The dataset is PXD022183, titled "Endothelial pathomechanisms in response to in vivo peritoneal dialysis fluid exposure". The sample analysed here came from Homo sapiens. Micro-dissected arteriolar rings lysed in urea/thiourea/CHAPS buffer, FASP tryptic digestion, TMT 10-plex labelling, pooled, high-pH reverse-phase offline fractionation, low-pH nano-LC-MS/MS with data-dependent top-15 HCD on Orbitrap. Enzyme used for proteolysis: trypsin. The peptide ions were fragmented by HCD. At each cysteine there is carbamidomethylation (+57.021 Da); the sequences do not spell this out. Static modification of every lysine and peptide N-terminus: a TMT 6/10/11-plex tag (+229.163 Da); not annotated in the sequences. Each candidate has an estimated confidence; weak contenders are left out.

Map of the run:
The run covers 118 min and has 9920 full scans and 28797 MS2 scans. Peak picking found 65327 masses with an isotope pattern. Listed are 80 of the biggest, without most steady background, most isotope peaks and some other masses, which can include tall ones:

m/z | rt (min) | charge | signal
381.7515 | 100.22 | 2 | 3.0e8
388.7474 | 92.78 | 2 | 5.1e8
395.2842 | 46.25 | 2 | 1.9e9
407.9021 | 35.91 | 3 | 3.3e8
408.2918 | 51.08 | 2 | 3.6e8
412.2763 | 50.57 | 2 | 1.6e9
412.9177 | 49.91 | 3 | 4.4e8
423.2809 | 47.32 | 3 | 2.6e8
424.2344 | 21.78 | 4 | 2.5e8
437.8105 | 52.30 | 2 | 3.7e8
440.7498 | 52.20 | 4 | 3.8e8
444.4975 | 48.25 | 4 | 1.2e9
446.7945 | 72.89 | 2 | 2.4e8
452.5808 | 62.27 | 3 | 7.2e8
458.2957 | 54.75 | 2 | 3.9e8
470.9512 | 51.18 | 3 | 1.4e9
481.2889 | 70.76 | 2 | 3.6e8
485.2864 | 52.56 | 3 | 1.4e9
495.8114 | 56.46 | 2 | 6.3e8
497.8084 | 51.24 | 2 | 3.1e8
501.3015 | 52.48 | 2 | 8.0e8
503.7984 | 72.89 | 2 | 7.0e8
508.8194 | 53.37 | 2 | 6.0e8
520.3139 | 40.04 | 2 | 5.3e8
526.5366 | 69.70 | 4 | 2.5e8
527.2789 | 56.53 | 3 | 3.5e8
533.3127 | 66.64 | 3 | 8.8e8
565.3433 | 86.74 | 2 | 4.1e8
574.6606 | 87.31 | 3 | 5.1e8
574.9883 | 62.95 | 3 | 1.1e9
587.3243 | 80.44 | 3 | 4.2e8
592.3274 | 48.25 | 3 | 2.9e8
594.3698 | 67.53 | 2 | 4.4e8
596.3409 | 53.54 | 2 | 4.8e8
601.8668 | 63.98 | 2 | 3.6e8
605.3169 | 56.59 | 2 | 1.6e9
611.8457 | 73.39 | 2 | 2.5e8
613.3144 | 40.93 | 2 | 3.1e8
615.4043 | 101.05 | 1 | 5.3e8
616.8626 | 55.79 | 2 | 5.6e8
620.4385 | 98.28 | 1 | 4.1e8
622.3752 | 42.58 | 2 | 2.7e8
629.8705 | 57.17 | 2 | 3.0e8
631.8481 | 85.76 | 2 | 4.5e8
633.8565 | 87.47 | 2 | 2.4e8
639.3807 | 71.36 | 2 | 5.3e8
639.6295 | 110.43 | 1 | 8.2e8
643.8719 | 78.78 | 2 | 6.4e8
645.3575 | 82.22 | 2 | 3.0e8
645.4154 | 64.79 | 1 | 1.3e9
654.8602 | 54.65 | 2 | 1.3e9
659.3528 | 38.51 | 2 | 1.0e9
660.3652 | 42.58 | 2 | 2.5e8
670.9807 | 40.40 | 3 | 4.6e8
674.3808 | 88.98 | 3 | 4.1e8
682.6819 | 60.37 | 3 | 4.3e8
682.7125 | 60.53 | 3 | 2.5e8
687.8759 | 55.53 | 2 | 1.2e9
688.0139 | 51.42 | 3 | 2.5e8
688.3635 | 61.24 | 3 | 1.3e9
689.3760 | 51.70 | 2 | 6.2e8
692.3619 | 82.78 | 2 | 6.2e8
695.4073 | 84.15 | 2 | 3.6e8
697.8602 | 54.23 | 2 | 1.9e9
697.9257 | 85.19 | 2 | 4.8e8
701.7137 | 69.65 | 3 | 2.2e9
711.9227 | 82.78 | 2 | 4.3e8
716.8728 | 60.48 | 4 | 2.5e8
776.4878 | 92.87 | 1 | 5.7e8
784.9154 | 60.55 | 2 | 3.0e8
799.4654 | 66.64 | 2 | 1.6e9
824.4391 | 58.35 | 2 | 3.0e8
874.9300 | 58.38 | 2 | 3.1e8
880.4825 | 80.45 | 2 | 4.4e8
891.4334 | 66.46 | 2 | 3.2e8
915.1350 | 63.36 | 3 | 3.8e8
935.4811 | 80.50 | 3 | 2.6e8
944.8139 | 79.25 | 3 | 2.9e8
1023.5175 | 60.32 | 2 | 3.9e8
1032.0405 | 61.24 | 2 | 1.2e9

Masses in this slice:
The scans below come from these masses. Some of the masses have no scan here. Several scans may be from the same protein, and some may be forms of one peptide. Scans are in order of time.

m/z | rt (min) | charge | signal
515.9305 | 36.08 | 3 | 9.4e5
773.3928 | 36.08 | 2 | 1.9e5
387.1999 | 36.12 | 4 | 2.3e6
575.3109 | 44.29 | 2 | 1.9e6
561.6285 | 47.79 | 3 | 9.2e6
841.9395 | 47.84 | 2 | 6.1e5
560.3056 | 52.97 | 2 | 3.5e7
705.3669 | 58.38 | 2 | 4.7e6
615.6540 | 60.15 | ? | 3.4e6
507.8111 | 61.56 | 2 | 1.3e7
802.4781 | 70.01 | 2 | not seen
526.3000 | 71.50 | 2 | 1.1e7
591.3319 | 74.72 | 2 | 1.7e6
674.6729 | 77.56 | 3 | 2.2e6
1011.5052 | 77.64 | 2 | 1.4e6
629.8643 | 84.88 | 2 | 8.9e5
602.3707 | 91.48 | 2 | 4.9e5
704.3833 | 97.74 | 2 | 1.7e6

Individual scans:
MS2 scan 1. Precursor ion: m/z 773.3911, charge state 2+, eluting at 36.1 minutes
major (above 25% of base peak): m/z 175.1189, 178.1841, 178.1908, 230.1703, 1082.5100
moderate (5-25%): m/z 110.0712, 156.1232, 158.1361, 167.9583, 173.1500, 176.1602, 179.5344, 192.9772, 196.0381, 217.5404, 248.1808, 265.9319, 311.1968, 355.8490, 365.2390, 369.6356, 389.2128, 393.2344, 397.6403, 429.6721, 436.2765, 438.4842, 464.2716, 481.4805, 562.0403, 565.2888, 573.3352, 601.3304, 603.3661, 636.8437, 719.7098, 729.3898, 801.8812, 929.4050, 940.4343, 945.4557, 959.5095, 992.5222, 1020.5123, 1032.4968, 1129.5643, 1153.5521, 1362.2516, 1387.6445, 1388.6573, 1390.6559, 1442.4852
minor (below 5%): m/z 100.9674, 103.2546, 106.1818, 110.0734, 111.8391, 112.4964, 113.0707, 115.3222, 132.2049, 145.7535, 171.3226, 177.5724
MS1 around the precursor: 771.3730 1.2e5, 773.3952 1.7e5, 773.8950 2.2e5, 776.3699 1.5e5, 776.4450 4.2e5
Sequence: YAHQSGFHVDR
Confidence in the match: confident
From: Isoleucine--tRNA ligase, cytoplasmic (IARS1, P41252)
Annotation: 175.12 y1, 389.21 y3, 945.46 y8, 1082.51 y9, 1153.55 y10, 393.23 b1, 464.27 b2, 601.33 b3, 729.39 b4, 1020.51 b7, 365.24 a1, 436.28 a2, 573.34 a3, 992.52 a7, 110.07 imm(H), 230.17 cleaved tag

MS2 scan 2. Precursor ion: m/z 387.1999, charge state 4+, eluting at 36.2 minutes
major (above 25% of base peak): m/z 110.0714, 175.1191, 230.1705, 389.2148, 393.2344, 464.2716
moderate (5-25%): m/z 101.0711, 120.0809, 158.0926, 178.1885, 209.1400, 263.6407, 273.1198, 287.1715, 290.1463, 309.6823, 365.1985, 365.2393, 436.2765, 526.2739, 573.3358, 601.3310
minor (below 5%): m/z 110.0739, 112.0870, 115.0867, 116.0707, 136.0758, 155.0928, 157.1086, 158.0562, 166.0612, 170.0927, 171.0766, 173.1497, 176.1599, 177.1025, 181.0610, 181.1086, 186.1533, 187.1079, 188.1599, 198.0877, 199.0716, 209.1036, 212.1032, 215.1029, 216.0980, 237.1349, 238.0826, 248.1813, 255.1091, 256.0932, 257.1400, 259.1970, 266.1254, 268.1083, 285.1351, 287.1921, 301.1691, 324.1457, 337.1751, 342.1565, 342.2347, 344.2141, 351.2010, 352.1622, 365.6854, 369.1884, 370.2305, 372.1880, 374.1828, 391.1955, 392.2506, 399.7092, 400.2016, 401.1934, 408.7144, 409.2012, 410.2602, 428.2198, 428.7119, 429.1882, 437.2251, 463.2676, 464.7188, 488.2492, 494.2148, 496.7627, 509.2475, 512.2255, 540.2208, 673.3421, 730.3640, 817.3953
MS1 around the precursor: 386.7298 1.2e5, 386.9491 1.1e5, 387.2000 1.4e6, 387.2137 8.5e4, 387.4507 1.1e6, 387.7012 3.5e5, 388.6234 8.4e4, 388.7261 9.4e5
The same neutral mass as scan 1, in a different charge state and at about the same time. Shared peaks include that scan's b1, b2, b3, y1 and y3.
Sequence: YAHQSGFHVDR
Confidence in the match: confident
From: Isoleucine--tRNA ligase, cytoplasmic (IARS1, P41252)
Annotation: 175.12 y1, 290.15 y2, 389.21 y3, 526.27 y4, 263.64 y4²⁺, 673.34 y5, 337.18 y5²⁺, 730.36 y6, 365.69 y6²⁺, 817.40 y7, 409.20 y7²⁺, 393.23 b1, 464.27 b2, 601.33 b3, 301.17 b3²⁺, 365.20 b4²⁺, 408.71 b5²⁺, 437.23 b6²⁺, 157.11 y1-H2O, 158.09 y1-NH3, 273.12 y2-NH3, 372.19 y3-NH3, 509.25 y4-NH3, 464.72 y8-NH3²⁺, 399.71 b5-H2O²⁺, 400.20 b5-NH3²⁺, 428.22 b6-H2O²⁺, 428.71 b6-NH3²⁺, 365.24 a1, 436.28 a2, 573.34 a3, 181.11 internal AH-CO, 187.11 internal VD-CO, 198.09 internal QS-H2O, 209.10 internal AH, 209.14 internal HV-CO, 215.10 internal VD, 216.10 internal QS, 237.13 internal HV, 257.14 internal FH-CO, 266.13 internal HQ, 285.14 internal FH, 342.16 internal GFH, 352.16 internal HVD, 429.19 internal SGFH, 101.07 imm(Q), 110.07 imm(H), 112.09 imm(R-NH3), 120.08 imm(F), 136.08 imm(Y), 230.17 cleaved tag

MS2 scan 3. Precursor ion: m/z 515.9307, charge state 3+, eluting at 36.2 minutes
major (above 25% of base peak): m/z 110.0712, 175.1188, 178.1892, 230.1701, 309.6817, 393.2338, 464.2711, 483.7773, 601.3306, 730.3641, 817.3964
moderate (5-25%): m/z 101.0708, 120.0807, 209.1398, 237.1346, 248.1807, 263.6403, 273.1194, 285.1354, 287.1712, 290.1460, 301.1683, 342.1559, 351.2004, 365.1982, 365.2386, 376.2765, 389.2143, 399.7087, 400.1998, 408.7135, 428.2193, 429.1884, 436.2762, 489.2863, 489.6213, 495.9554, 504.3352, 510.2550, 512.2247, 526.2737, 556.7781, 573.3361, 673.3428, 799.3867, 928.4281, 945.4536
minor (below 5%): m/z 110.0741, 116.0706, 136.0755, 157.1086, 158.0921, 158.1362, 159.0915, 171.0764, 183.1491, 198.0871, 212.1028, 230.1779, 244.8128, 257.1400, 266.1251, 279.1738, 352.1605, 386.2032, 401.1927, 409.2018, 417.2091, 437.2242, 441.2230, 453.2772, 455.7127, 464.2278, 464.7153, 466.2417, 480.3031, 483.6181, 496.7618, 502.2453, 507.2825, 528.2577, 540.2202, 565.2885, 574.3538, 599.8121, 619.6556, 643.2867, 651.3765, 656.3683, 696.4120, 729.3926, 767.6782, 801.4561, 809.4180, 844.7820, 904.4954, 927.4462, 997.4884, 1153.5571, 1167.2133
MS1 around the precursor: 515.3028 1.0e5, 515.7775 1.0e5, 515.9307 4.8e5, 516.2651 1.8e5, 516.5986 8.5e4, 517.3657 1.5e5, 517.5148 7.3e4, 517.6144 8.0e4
The same neutral mass as scan 2, in a different charge state and at about the same time. The peaks in common include that scan's y2, y3, y4, y4²⁺, y5, y6, y7 and y7²⁺.
Sequence: YAHQSGFHVDR
Confidence in the match: confident
From: Isoleucine--tRNA ligase, cytoplasmic (IARS1, P41252)
Annotation: 175.12 y1, 290.15 y2, 389.21 y3, 526.27 y4, 263.64 y4²⁺, 673.34 y5, 730.36 y6, 817.40 y7, 409.20 y7²⁺, 945.45 y8, 1153.56 y10, 393.23 b1, 464.27 b2, 601.33 b3, 301.17 b3²⁺, 729.39 b4, 365.20 b4²⁺, 408.71 b5²⁺, 437.22 b6²⁺, 157.11 y1-H2O, 158.09 y1-NH3, 273.12 y2-NH3, 927.45 y8-H2O, 928.43 y8-NH3, 464.23 y8-H2O²⁺, 464.72 y8-NH3²⁺, 799.39 b5-NH3, 399.71 b5-H2O²⁺, 400.20 b5-NH3²⁺, 428.22 b6-H2O²⁺, 502.25 b7-NH3²⁺, 365.24 a1, 436.28 a2, 573.34 a3, 510.26 prec-NH3³⁺, 209.14 internal HV-CO, 237.13 internal HV, 257.14 internal FH-CO, 266.13 internal HQ, 285.14 internal FH, 342.16 internal GFH, 352.16 internal HVD, 429.19 internal SGFH, 441.22 internal GFHV, 101.07 imm(Q), 110.07 imm(H), 120.08 imm(F), 136.08 imm(Y), 230.17 cleaved tag

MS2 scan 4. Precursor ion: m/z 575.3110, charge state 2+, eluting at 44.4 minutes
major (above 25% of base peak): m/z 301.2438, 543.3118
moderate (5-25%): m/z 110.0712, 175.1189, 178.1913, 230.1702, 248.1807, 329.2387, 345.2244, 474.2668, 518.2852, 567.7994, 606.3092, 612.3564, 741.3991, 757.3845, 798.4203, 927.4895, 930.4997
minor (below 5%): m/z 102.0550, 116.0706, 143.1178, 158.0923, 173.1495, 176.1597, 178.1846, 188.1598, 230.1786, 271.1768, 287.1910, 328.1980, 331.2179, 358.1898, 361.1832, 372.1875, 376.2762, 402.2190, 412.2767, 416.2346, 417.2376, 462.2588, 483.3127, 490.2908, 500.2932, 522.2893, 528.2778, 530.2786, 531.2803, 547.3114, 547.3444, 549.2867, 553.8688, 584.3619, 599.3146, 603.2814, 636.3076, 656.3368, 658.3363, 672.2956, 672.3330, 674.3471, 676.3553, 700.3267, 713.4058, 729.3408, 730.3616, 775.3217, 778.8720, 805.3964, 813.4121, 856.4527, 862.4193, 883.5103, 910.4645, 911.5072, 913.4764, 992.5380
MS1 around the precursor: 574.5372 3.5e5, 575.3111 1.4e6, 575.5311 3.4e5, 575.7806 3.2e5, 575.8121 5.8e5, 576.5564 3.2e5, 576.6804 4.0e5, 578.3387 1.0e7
Sequence: VM[+15.9949]AEEGLR
Confidence in the match: confident
From: Phosphatidylserine lipase ABHD16A (ABHD16A, O95870)
Annotation: 175.12 y1, 345.22 y3, 474.27 y4, 674.35 y6, 329.24 b1, 547.31 b3, 676.36 b4, 805.40 b5, 862.42 b6, 158.09 y1-NH3, 271.18 y2-NH3, 328.20 y3-NH3, 656.34 y6-H2O, 757.38 y7-CH4SO, 412.28 b2-CH4SO, 483.31 b3-CH4SO, 612.36 b4-CH4SO, 741.40 b5-CH4SO, 798.42 b6-CH4SO, 911.51 b7-CH4SO, 301.24 a1, 543.31 prec-CH4SO²⁺, 102.06 imm(E), 230.17 cleaved tag

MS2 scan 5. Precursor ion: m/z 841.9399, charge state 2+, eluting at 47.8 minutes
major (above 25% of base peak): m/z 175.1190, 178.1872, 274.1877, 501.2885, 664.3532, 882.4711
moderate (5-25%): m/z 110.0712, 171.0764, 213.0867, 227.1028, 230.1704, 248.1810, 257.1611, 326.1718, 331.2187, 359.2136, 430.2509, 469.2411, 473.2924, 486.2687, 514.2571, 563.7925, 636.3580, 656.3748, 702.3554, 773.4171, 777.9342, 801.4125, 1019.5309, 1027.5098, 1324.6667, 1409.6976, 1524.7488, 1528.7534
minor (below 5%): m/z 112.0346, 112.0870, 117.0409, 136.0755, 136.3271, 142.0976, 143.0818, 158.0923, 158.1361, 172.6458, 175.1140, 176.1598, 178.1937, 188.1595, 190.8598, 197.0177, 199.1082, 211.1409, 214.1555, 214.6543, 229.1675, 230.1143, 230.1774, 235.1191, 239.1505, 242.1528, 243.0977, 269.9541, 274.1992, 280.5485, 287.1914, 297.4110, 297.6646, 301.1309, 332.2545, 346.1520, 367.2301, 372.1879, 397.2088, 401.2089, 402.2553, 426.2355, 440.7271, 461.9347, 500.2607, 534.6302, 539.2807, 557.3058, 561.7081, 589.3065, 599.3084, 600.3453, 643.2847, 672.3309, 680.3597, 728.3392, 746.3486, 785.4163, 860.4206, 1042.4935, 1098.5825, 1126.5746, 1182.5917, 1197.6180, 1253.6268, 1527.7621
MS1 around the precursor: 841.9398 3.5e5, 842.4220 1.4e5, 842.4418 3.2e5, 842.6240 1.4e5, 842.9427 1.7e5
Sequence: EAAYHPEVAPDVR
Confidence in the match: confident
From: Talin-1 (TLN1, Q9Y490)
Annotation: 175.12 y1, 274.19 y2, 486.27 y4, 557.31 y5, 656.37 y6, 785.42 y7, 882.47 y8, 1019.53 y9, 1182.59 y10, 1253.63 y11, 1324.67 y12, 359.21 b1, 430.25 b2, 501.29 b3, 664.35 b4, 801.41 b5, 1027.51 b7, 514.26 b7²⁺, 1126.57 b8, 563.79 b8²⁺, 1197.62 b9, 599.31 b9²⁺, 1409.70 b11, 158.09 y1-NH3, 257.16 y2-NH3, 372.19 y3-NH3, 469.24 y4-NH3, 440.73 b6-H2O²⁺, 331.22 a1, 402.26 a2, 473.29 a3, 636.36 a4, 773.42 a5, 1098.58 a8, 143.08 internal AA, 199.11 internal PE-CO, 213.09 internal PD, 227.10 internal PE, 235.12 internal HP, 301.13 internal YH, 326.17 internal PEV, 397.21 internal PEVA, 110.07 imm(H), 112.09 imm(R-NH3), 136.08 imm(Y), 230.17 cleaved tag

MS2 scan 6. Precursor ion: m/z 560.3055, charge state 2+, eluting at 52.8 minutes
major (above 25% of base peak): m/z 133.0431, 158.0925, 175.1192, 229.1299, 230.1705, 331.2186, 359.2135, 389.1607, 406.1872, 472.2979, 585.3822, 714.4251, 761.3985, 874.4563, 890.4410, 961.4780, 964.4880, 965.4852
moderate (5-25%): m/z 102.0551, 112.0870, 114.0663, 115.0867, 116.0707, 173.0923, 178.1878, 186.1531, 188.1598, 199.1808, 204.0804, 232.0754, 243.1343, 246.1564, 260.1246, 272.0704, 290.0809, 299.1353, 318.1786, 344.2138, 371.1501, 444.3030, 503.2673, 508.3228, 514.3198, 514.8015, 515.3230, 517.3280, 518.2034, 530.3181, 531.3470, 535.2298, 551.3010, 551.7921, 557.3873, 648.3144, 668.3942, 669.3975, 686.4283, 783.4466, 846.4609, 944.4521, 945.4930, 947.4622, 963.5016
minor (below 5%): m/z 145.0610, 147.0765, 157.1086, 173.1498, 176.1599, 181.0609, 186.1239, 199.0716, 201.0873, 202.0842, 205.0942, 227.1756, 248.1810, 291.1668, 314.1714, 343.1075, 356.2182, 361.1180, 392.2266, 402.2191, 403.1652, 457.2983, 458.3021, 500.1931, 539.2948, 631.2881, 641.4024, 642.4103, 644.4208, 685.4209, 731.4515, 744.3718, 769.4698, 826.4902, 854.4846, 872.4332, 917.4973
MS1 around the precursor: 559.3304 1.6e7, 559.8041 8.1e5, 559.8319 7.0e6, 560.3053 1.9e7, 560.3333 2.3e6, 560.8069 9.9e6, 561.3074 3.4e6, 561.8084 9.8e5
Sequence: ELIECAR
Confidence in the match: confident
From: Talin-1 (TLN1, Q9Y490) (or a close relative)
Annotation: 175.12 y1, 246.16 y2, 406.19 y3, 535.23 y4, 648.31 y5, 761.40 y6, 359.21 b1, 472.30 b2, 585.38 b3, 714.43 b4, 874.46 b5, 945.49 b6, 157.11 y1-H2O, 158.09 y1-NH3, 229.13 y2-NH3, 389.16 y3-NH3, 518.20 y4-NH3, 631.29 y5-NH3, 744.37 y6-NH3, 331.22 a1, 444.30 a2, 557.39 a3, 686.43 a4, 846.46 a5, 917.50 a6, 551.30 prec-H2O²⁺, 551.79 prec-NH3²⁺, 199.18 internal LI-CO, 204.08 internal CA-CO, 227.18 internal LI, 232.08 internal CA, 243.13 internal IE, 272.07 internal EC-H2O, 290.08 internal EC, 343.11 internal ECA-H2O, 356.22 internal LIE, 361.12 internal ECA, 403.17 internal IEC, 102.06 imm(E), 112.09 imm(R-NH3), 133.04 imm(C(cam)), 230.17 cleaved tag

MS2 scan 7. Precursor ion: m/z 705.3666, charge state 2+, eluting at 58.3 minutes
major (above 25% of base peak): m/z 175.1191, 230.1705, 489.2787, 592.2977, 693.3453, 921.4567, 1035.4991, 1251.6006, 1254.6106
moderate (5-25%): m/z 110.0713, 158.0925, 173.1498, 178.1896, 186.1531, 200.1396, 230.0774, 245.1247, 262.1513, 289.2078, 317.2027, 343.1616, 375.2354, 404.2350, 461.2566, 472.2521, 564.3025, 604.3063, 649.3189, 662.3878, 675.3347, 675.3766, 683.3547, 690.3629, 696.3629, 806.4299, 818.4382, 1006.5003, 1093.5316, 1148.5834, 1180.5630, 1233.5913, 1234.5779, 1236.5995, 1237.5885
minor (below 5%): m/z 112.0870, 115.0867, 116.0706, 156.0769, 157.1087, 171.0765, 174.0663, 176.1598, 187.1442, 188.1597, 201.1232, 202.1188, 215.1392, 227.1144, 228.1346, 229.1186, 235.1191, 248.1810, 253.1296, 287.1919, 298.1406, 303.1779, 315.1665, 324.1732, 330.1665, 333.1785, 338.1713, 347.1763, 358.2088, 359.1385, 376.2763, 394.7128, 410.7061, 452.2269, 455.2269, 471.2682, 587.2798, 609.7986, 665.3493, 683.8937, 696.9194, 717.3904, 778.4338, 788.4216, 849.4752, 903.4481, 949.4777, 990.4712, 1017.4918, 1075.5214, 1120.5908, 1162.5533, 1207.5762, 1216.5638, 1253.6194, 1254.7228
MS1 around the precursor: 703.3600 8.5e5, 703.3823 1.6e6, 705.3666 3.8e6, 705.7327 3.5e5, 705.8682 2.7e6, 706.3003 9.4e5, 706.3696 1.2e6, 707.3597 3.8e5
Sequence: SSGMTLDNISR
Confidence in the match: confident
From: NADPH-dependent 3-demethoxyubiquinone 3-hydroxylase, mitochondrial (COQ7, Q99807)
Annotation: 175.12 y1, 262.15 y2, 375.24 y3, 489.28 y4, 604.31 y5, 717.39 y6, 818.44 y7, 949.48 y8, 1006.50 y9, 1093.53 y10, 317.20 b1, 404.24 b2, 461.26 b3, 592.30 b4, 693.35 b5, 806.43 b6, 921.46 b7, 1035.50 b8, 1148.58 b9, 157.11 y1-H2O, 158.09 y1-NH3, 245.12 y2-NH3, 358.21 y3-NH3, 471.27 y4-H2O, 472.25 y4-NH3, 587.28 y5-NH3, 1075.52 y10-H2O, 675.33 b5-H2O, 788.42 b6-H2O, 903.45 b7-H2O, 1017.49 b8-H2O, 289.21 a1, 564.30 a4, 665.35 a5, 778.43 a6, 1120.59 a9, 696.36 prec-H2O²⁺, 187.14 internal TL-CO, 200.14 internal NI-CO, 201.12 internal IS, 215.14 internal TL, 228.13 internal NI, 229.12 internal LD, 230.08 internal DN, 315.17 internal NIS, 330.17 internal TLD, 343.16 internal LDN, 112.09 imm(R-NH3), 230.17 cleaved tag

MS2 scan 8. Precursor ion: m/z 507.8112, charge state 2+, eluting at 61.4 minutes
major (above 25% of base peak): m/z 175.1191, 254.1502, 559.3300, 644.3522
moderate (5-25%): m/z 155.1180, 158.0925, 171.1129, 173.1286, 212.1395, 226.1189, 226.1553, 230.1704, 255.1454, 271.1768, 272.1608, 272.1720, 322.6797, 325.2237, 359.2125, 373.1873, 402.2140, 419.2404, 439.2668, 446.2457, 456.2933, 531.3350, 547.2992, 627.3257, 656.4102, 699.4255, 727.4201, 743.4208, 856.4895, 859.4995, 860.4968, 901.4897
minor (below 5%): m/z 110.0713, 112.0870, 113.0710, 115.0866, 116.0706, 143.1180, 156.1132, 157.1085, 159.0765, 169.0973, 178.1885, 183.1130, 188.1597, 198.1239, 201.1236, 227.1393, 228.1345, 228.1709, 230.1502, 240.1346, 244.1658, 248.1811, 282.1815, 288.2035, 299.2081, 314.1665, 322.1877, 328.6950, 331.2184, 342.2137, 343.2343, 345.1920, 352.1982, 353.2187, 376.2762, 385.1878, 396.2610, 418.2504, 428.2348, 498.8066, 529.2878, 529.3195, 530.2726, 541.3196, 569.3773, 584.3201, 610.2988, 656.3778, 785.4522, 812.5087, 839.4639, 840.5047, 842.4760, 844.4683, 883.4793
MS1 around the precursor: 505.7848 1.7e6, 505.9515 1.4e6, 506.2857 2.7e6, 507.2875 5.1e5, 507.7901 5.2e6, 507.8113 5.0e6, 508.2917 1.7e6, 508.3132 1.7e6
Sequence: ESLPALR
Confidence in the match: confident
From: Dynamin-2 (DNM2, P50570)
Annotation: 175.12 y1, 288.20 y2, 456.29 y4, 569.38 y5, 656.41 y6, 359.21 b1, 446.25 b2, 559.33 b3, 656.38 b4, 727.42 b5, 840.50 b6, 157.11 y1-H2O, 158.09 y1-NH3, 271.18 y2-NH3, 342.21 y3-NH3, 439.27 y4-NH3, 428.23 b2-H2O, 541.32 b3-H2O, 331.22 a1, 418.25 a2, 531.34 a3, 699.43 a5, 812.51 a6, 498.81 prec-H2O²⁺, 282.18 internal LPA, 112.09 imm(R-NH3), 230.17 cleaved tag

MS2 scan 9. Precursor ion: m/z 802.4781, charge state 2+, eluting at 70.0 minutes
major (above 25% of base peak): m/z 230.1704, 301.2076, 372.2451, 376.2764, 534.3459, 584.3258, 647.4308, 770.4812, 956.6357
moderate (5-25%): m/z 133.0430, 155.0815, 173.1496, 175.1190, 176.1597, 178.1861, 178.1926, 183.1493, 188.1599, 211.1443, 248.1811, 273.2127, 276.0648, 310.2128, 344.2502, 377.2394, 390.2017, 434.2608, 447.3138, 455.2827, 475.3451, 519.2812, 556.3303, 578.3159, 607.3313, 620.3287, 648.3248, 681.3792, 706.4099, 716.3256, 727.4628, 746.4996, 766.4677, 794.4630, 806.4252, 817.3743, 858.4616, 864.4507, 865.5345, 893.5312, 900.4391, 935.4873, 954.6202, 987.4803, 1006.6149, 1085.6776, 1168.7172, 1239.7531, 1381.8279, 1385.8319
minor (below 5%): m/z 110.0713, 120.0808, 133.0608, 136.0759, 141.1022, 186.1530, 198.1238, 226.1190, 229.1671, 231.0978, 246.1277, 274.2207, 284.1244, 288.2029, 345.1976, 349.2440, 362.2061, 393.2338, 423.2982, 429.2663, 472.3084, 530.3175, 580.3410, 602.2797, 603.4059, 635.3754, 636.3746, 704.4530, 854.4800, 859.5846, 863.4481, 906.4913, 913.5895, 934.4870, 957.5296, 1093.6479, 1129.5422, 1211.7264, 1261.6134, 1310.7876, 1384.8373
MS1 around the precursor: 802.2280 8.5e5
Sequence: AAM[+15.9949]EPIVISAK
Confidence in the match: confident
From: Talin-1 (TLN1, Q9Y490)
Annotation: 376.28 y1, 447.31 y2, 534.35 y3, 647.43 y4, 746.50 y5, 859.58 y6, 956.64 y7, 1085.68 y8, 301.21 b1, 372.25 b2, 519.28 b3, 648.32 b4, 858.46 b6, 957.53 b7, 1168.72 y9-CH4SO, 1239.75 y10-CH4SO, 455.28 b3-CH4SO, 584.33 b4-CH4SO, 681.38 b5-CH4SO, 794.46 b6-CH4SO, 893.53 b7-CH4SO, 1006.61 b8-CH4SO, 1093.65 b9-CH4SO, 273.21 a1, 344.25 a2, 620.33 a4, 770.48 prec-CH4SO²⁺, 310.21 internal PIV, 423.30 internal PIVI, 230.17 cleaved tag

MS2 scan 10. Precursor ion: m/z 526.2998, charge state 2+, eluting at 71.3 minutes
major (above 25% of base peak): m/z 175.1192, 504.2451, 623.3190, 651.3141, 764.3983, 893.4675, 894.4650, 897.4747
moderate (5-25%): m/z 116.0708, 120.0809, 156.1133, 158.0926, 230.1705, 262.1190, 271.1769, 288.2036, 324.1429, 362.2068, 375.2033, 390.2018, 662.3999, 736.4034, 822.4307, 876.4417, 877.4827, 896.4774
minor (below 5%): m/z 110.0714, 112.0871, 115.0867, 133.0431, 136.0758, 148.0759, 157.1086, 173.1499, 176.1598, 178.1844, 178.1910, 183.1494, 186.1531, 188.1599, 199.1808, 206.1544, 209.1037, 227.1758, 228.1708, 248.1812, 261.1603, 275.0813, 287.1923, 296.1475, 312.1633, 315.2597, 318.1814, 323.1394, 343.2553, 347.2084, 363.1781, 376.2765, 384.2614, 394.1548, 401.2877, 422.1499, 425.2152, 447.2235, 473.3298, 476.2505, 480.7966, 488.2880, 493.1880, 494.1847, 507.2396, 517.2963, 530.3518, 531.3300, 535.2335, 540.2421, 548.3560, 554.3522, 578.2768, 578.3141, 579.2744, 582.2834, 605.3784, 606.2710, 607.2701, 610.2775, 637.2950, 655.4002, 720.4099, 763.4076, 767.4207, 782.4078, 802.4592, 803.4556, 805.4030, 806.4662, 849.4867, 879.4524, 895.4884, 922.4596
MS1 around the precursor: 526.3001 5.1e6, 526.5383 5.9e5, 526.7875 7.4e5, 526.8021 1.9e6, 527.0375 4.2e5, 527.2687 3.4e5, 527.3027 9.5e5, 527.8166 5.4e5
Sequence: CGGFLIR
Confidence in the match: fairly confident
Close rivals: CGGFLLR, doubtful
From: Chymase (CMA1, P23946) (or a close relative)
Annotation, assuming the first: 175.12 y1, 288.20 y2, 401.29 y3, 548.36 y4, 605.38 y5, 662.40 y6, 390.20 b1, 447.22 b2, 504.25 b3, 651.31 b4, 764.40 b5, 877.48 b6, 157.11 y1-H2O, 158.09 y1-NH3, 271.18 y2-NH3, 384.26 y3-NH3, 531.33 y4-NH3, 362.21 a1, 476.25 a3, 623.32 a4, 736.40 a5, 849.49 a6, 517.30 prec-H2O²⁺, 199.18 internal LI-CO, 227.18 internal LI, 261.16 internal FL, 262.12 internal GGF, 318.18 internal GFL, 375.20 internal GGFL, 112.09 imm(R-NH3), 120.08 imm(F), 133.04 imm(C(cam)), 230.17 cleaved tag

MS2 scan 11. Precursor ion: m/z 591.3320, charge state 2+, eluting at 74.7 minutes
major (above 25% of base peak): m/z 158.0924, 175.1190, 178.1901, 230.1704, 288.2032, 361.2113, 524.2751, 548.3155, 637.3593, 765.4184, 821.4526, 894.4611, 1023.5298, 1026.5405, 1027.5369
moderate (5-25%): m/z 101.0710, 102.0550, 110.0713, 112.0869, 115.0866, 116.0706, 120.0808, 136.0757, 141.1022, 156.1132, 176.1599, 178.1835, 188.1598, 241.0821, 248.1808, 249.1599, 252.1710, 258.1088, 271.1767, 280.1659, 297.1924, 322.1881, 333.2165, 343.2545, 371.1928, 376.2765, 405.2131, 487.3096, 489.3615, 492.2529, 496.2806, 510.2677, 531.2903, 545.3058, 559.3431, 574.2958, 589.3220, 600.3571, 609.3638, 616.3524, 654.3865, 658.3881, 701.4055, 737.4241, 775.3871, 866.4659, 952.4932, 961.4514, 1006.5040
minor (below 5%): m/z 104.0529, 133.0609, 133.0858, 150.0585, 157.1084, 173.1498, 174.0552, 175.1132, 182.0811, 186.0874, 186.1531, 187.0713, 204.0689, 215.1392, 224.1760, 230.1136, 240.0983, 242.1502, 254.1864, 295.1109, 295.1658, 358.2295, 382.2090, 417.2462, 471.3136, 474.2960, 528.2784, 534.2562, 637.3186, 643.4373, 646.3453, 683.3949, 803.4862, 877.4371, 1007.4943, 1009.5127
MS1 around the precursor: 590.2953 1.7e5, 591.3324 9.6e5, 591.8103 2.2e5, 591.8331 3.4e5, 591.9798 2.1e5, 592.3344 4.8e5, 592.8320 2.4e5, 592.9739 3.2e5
Sequence: MYIQELR
Confidence in the match: confident
From: Protein diaphanous homolog 1 (DIAPH1, O60610)
Annotation: 175.12 y1, 288.20 y2, 417.25 y3, 545.31 y4, 658.39 y5, 821.45 y6, 361.21 b1, 524.28 b2, 637.36 b3, 765.42 b4, 894.46 b5, 157.11 y1-H2O, 158.09 y1-NH3, 271.18 y2-NH3, 528.28 y4-NH3, 877.44 b5-NH3, 333.22 a1, 496.28 a2, 609.36 a3, 737.42 a4, 866.47 a5, 230.11 internal QE-CO, 240.10 internal QE-H2O, 242.15 internal IQ, 258.11 internal QE, 371.19 internal IQE, 405.21 internal YIQ, 534.26 internal YIQE, 101.07 imm(Q), 102.06 imm(E), 104.05 imm(M), 112.09 imm(R-NH3), 136.08 imm(Y), 230.17 cleaved tag

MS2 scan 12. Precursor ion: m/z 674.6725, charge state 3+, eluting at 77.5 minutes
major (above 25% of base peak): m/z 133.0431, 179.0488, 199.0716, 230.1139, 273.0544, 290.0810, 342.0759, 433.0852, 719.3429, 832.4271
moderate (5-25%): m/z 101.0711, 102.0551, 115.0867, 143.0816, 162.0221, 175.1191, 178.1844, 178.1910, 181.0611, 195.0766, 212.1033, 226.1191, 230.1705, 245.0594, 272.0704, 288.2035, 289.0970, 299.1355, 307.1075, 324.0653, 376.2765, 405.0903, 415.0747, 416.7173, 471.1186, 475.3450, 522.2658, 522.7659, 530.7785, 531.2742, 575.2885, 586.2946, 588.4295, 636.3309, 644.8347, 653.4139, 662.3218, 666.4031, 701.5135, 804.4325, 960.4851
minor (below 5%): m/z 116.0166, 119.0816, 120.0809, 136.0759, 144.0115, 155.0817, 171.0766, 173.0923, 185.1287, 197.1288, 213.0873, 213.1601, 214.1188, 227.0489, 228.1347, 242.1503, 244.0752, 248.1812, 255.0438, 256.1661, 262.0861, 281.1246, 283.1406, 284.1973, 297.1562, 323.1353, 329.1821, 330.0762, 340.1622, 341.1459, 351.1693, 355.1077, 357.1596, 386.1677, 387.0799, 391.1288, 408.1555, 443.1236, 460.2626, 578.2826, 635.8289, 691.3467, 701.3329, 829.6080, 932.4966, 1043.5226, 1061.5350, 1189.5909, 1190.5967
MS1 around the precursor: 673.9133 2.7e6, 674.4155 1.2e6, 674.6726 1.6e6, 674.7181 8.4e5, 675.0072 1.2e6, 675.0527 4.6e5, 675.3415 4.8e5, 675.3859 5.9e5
Sequence: TEDSGLQTQVIAAATQC
Confidence in the match: confident
From: Talin-1 (TLN1, Q9Y490)
Annotation: 179.05 y1, 307.11 y2, 408.16 y3, 1190.60 y11, 460.26 b2, 575.29 b3, 662.32 b4, 719.34 b5, 832.43 b6, 960.49 b7, 1061.54 b8, 1189.59 b9, 289.10 y2-H2O, 290.08 y2-NH3, 391.13 y3-NH3, 701.33 b5-H2O, 1043.52 b8-H2O, 691.35 a5, 804.43 a6, 932.50 a7, 214.12 internal AAA, 256.17 internal IAA, 284.20 internal VIA, 329.18 internal TQV, 101.07 imm(Q), 102.06 imm(E), 133.04 imm(C(cam)), 230.17 cleaved tag

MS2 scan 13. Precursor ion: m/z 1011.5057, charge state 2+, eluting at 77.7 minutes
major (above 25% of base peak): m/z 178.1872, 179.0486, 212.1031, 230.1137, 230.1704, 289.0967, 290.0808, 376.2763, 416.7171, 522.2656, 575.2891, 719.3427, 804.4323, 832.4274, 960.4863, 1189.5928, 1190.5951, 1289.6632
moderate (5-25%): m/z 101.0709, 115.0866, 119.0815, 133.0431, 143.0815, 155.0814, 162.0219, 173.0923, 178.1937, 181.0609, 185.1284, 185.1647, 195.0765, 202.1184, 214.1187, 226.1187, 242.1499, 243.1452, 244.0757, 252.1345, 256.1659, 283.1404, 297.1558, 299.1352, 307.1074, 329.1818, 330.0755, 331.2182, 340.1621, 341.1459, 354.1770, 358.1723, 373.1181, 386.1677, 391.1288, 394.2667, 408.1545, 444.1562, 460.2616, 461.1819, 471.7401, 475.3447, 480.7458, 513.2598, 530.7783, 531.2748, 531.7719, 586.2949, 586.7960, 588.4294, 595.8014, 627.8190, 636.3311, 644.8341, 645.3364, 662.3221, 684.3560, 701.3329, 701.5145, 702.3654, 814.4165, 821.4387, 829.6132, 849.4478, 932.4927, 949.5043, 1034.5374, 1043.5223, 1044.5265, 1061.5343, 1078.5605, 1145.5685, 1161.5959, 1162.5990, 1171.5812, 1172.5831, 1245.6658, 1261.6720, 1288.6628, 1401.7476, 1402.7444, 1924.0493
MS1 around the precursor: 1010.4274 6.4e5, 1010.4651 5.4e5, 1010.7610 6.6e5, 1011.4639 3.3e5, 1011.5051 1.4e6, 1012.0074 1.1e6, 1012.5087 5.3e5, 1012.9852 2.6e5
Same neutral mass as scan 12, in a different charge state and at about the same time. Recurring here: that scan's b6, b7, b8, b9, y1, y2, y3 and y11.
Sequence: TEDSGLQTQVIAAATQC
Confidence in the match: confident
From: Talin-1 (TLN1, Q9Y490)
Annotation: 179.05 y1, 307.11 y2, 408.15 y3, 1190.60 y11, 331.22 b1, 460.26 b2, 575.29 b3, 662.32 b4, 719.34 b5, 832.43 b6, 960.49 b7, 1061.53 b8, 1189.59 b9, 1288.66 b10, 1401.75 b11, 289.10 y2-H2O, 290.08 y2-NH3, 391.13 y3-NH3, 461.18 y4-H2O, 1044.53 y10-H2O, 701.33 b5-H2O, 814.42 b6-H2O, 1043.52 b8-H2O, 1171.58 b9-H2O, 804.43 a6, 932.49 a7, 1161.60 a9, 214.12 internal AAA, 256.17 internal IAA, 329.18 internal TQV, 340.16 internal QTQ-H2O, 358.17 internal QTQ, 101.07 imm(Q), 133.04 imm(C(cam)), 230.17 cleaved tag, 1162.60 a9+i, 1172.58 b9-H2O+i

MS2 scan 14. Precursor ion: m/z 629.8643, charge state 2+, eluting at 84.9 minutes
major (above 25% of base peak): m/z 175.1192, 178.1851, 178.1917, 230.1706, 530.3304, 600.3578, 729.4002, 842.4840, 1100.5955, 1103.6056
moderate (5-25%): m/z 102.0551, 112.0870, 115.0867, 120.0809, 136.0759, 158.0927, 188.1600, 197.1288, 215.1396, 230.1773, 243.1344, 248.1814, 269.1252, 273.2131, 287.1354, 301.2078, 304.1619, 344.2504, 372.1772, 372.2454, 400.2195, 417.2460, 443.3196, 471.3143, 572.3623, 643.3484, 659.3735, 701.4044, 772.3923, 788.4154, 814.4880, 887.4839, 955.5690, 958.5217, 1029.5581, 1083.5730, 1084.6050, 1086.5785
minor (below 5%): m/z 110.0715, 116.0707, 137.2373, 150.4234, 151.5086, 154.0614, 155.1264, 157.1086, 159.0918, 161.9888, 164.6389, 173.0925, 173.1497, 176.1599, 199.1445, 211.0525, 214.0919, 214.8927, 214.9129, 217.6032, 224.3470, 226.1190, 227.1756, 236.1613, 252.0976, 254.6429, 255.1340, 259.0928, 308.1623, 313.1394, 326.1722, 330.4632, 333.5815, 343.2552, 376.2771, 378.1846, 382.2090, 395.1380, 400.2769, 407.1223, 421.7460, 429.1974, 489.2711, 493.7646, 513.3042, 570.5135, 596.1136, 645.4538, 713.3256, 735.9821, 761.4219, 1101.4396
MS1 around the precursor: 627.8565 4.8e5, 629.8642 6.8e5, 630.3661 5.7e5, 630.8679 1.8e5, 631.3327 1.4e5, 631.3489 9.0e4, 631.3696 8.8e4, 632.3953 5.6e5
Sequence: AAVEELLER
Confidence in the match: confident
From: Tubulin-specific chaperone C (TBCC, Q15814)
Annotation: 175.12 y1, 304.16 y2, 417.25 y3, 530.33 y4, 659.37 y5, 788.42 y6, 887.48 y7, 958.52 y8, 301.21 b1, 372.25 b2, 471.31 b3, 600.36 b4, 729.40 b5, 842.48 b6, 955.57 b7, 1084.61 b8, 157.11 y1-H2O, 158.09 y1-NH3, 287.14 y2-NH3, 400.22 y3-NH3, 513.30 y4-NH3, 273.21 a1, 344.25 a2, 443.32 a3, 572.36 a4, 701.40 a5, 814.49 a6, 215.14 internal EL-CO, 227.18 internal LL, 243.13 internal EL, 259.09 internal EE, 372.18 internal EEL, 429.20 internal AVEE, 102.06 imm(E), 112.09 imm(R-NH3), 230.17 cleaved tag

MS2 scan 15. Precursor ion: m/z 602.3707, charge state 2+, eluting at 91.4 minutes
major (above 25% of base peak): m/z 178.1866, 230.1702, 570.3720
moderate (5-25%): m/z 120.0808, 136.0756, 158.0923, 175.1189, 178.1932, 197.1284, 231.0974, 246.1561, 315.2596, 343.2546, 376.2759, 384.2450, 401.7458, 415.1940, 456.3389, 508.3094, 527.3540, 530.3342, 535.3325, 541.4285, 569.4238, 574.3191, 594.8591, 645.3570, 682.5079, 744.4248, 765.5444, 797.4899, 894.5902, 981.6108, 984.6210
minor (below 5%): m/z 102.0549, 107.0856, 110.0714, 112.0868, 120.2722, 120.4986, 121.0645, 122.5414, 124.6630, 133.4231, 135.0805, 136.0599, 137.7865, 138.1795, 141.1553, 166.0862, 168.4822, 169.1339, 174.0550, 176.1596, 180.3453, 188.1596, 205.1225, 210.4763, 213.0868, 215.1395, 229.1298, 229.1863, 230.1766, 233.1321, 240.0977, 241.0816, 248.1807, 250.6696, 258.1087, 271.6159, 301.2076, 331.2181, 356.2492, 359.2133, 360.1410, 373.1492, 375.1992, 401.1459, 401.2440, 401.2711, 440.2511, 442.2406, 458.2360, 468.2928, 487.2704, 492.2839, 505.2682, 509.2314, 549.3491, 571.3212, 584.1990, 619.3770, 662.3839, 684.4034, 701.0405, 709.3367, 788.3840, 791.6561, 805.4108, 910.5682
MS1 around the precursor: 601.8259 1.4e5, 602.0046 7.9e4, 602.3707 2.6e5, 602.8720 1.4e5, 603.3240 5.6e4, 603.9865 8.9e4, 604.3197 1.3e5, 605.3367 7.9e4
Sequence: LLILM[+15.9949]EAR
Confidence in the match: confident
From: Isoleucine--tRNA ligase, cytoplasmic (IARS1, P41252)
Annotation: 175.12 y1, 246.16 y2, 375.20 y3, 343.25 b1, 456.34 b2, 569.42 b3, 682.51 b4, 158.09 y1-NH3, 229.13 y2-NH3, 458.24 y4-CH4SO, 571.32 y5-CH4SO, 684.40 y6-CH4SO, 797.49 y7-CH4SO, 765.54 b5-CH4SO, 894.59 b6-CH4SO, 315.26 a1, 541.43 a3, 570.37 prec-CH4SO²⁺, 102.05 imm(E), 112.09 imm(R-NH3), 230.17 cleaved tag

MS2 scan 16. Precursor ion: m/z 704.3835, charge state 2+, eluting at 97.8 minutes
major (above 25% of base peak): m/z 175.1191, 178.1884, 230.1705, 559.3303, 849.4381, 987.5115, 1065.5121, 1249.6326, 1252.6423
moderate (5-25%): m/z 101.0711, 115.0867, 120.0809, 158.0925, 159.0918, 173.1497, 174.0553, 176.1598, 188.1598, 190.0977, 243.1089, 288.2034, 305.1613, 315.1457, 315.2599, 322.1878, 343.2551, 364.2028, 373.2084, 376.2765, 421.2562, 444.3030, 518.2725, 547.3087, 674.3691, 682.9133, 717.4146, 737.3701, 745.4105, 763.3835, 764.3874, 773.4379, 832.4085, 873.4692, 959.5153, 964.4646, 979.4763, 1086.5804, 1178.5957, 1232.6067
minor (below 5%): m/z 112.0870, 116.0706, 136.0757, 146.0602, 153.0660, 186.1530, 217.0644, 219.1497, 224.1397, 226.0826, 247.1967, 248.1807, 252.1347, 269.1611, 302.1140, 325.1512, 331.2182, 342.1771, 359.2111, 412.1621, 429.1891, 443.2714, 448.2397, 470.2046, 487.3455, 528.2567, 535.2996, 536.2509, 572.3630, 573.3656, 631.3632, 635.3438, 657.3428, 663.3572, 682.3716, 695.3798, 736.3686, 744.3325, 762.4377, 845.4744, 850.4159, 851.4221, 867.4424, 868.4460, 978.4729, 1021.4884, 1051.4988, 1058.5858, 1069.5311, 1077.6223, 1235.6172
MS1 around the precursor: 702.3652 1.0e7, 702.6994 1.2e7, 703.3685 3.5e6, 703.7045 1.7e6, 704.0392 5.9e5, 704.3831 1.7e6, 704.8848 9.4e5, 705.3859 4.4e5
Sequence: ITDWQNVFR
Confidence in the match: confident
From: Programmed cell death protein 6 (PDCD6, O75340)
Annotation: 175.12 y1, 322.19 y2, 421.26 y3, 535.30 y4, 663.36 y5, 849.44 y6, 964.46 y7, 1065.51 y8, 343.26 b1, 444.30 b2, 559.33 b3, 745.41 b4, 873.47 b5, 987.51 b6, 1086.58 b7, 158.09 y1-NH3, 305.16 y2-NH3, 518.27 y4-NH3, 832.41 y6-NH3, 315.26 a1, 717.41 a4, 845.47 a5, 959.52 a6, 1058.59 a7, 695.38 prec-H2O²⁺, 243.11 internal QN, 302.11 internal DW, 315.15 internal WQ, 342.18 internal QNV, 429.19 internal WQN, 528.26 internal WQNV, 101.07 imm(Q), 112.09 imm(R-NH3), 120.08 imm(F), 159.09 imm(W), 230.17 cleaved tag

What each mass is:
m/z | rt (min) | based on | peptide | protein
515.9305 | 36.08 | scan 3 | YAHQSGFHVDR | IARS1
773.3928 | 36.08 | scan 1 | YAHQSGFHVDR | IARS1
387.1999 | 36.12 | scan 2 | YAHQSGFHVDR | IARS1
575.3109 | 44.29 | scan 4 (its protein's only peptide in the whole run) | VM[+15.9949]AEEGLR | ABHD16A (rests on one peptide)
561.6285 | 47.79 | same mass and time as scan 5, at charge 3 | EAAYHPEVAPDVR | TLN1
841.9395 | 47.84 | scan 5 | EAAYHPEVAPDVR | TLN1
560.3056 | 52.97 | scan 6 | ELIECAR | TLN1 (or a close relative)
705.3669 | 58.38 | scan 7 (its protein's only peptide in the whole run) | SSGMTLDNISR | COQ7 (rests on one peptide)
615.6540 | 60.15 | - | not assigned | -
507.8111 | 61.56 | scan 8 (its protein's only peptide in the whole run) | ESLPALR | DNM2 (rests on one peptide)
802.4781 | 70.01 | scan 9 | AAM[+15.9949]EPIVISAK | TLN1
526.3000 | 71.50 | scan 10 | CGGFLIR | CMA1 (or a close relative)
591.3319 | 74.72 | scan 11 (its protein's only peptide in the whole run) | MYIQELR | DIAPH1 (rests on one peptide)
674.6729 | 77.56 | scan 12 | TEDSGLQTQVIAAATQC | TLN1
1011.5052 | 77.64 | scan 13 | TEDSGLQTQVIAAATQC | TLN1
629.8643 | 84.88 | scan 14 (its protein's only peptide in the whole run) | AAVEELLER | TBCC (rests on one peptide)
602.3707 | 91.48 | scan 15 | LLILM[+15.9949]EAR | IARS1
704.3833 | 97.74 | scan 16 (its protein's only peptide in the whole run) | ITDWQNVFR | PDCD6 (rests on one peptide)

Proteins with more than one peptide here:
- Scans 1, 2, 3 and 15: 2 peptides of Isoleucine--tRNA ligase, cytoplasmic (IARS1, P41252). These scans cover residues 71-81 and 255-262 of its 1262 residues.
- Scans 5, 6, 9, 12 and 13: 4 peptides of Talin-1 (TLN1, Q9Y490). These scans cover residues 693-709, 1594-1604, 1949-1955 and 2221-2233 of its 2541 residues. 1 of the peptides could also come from a close relative.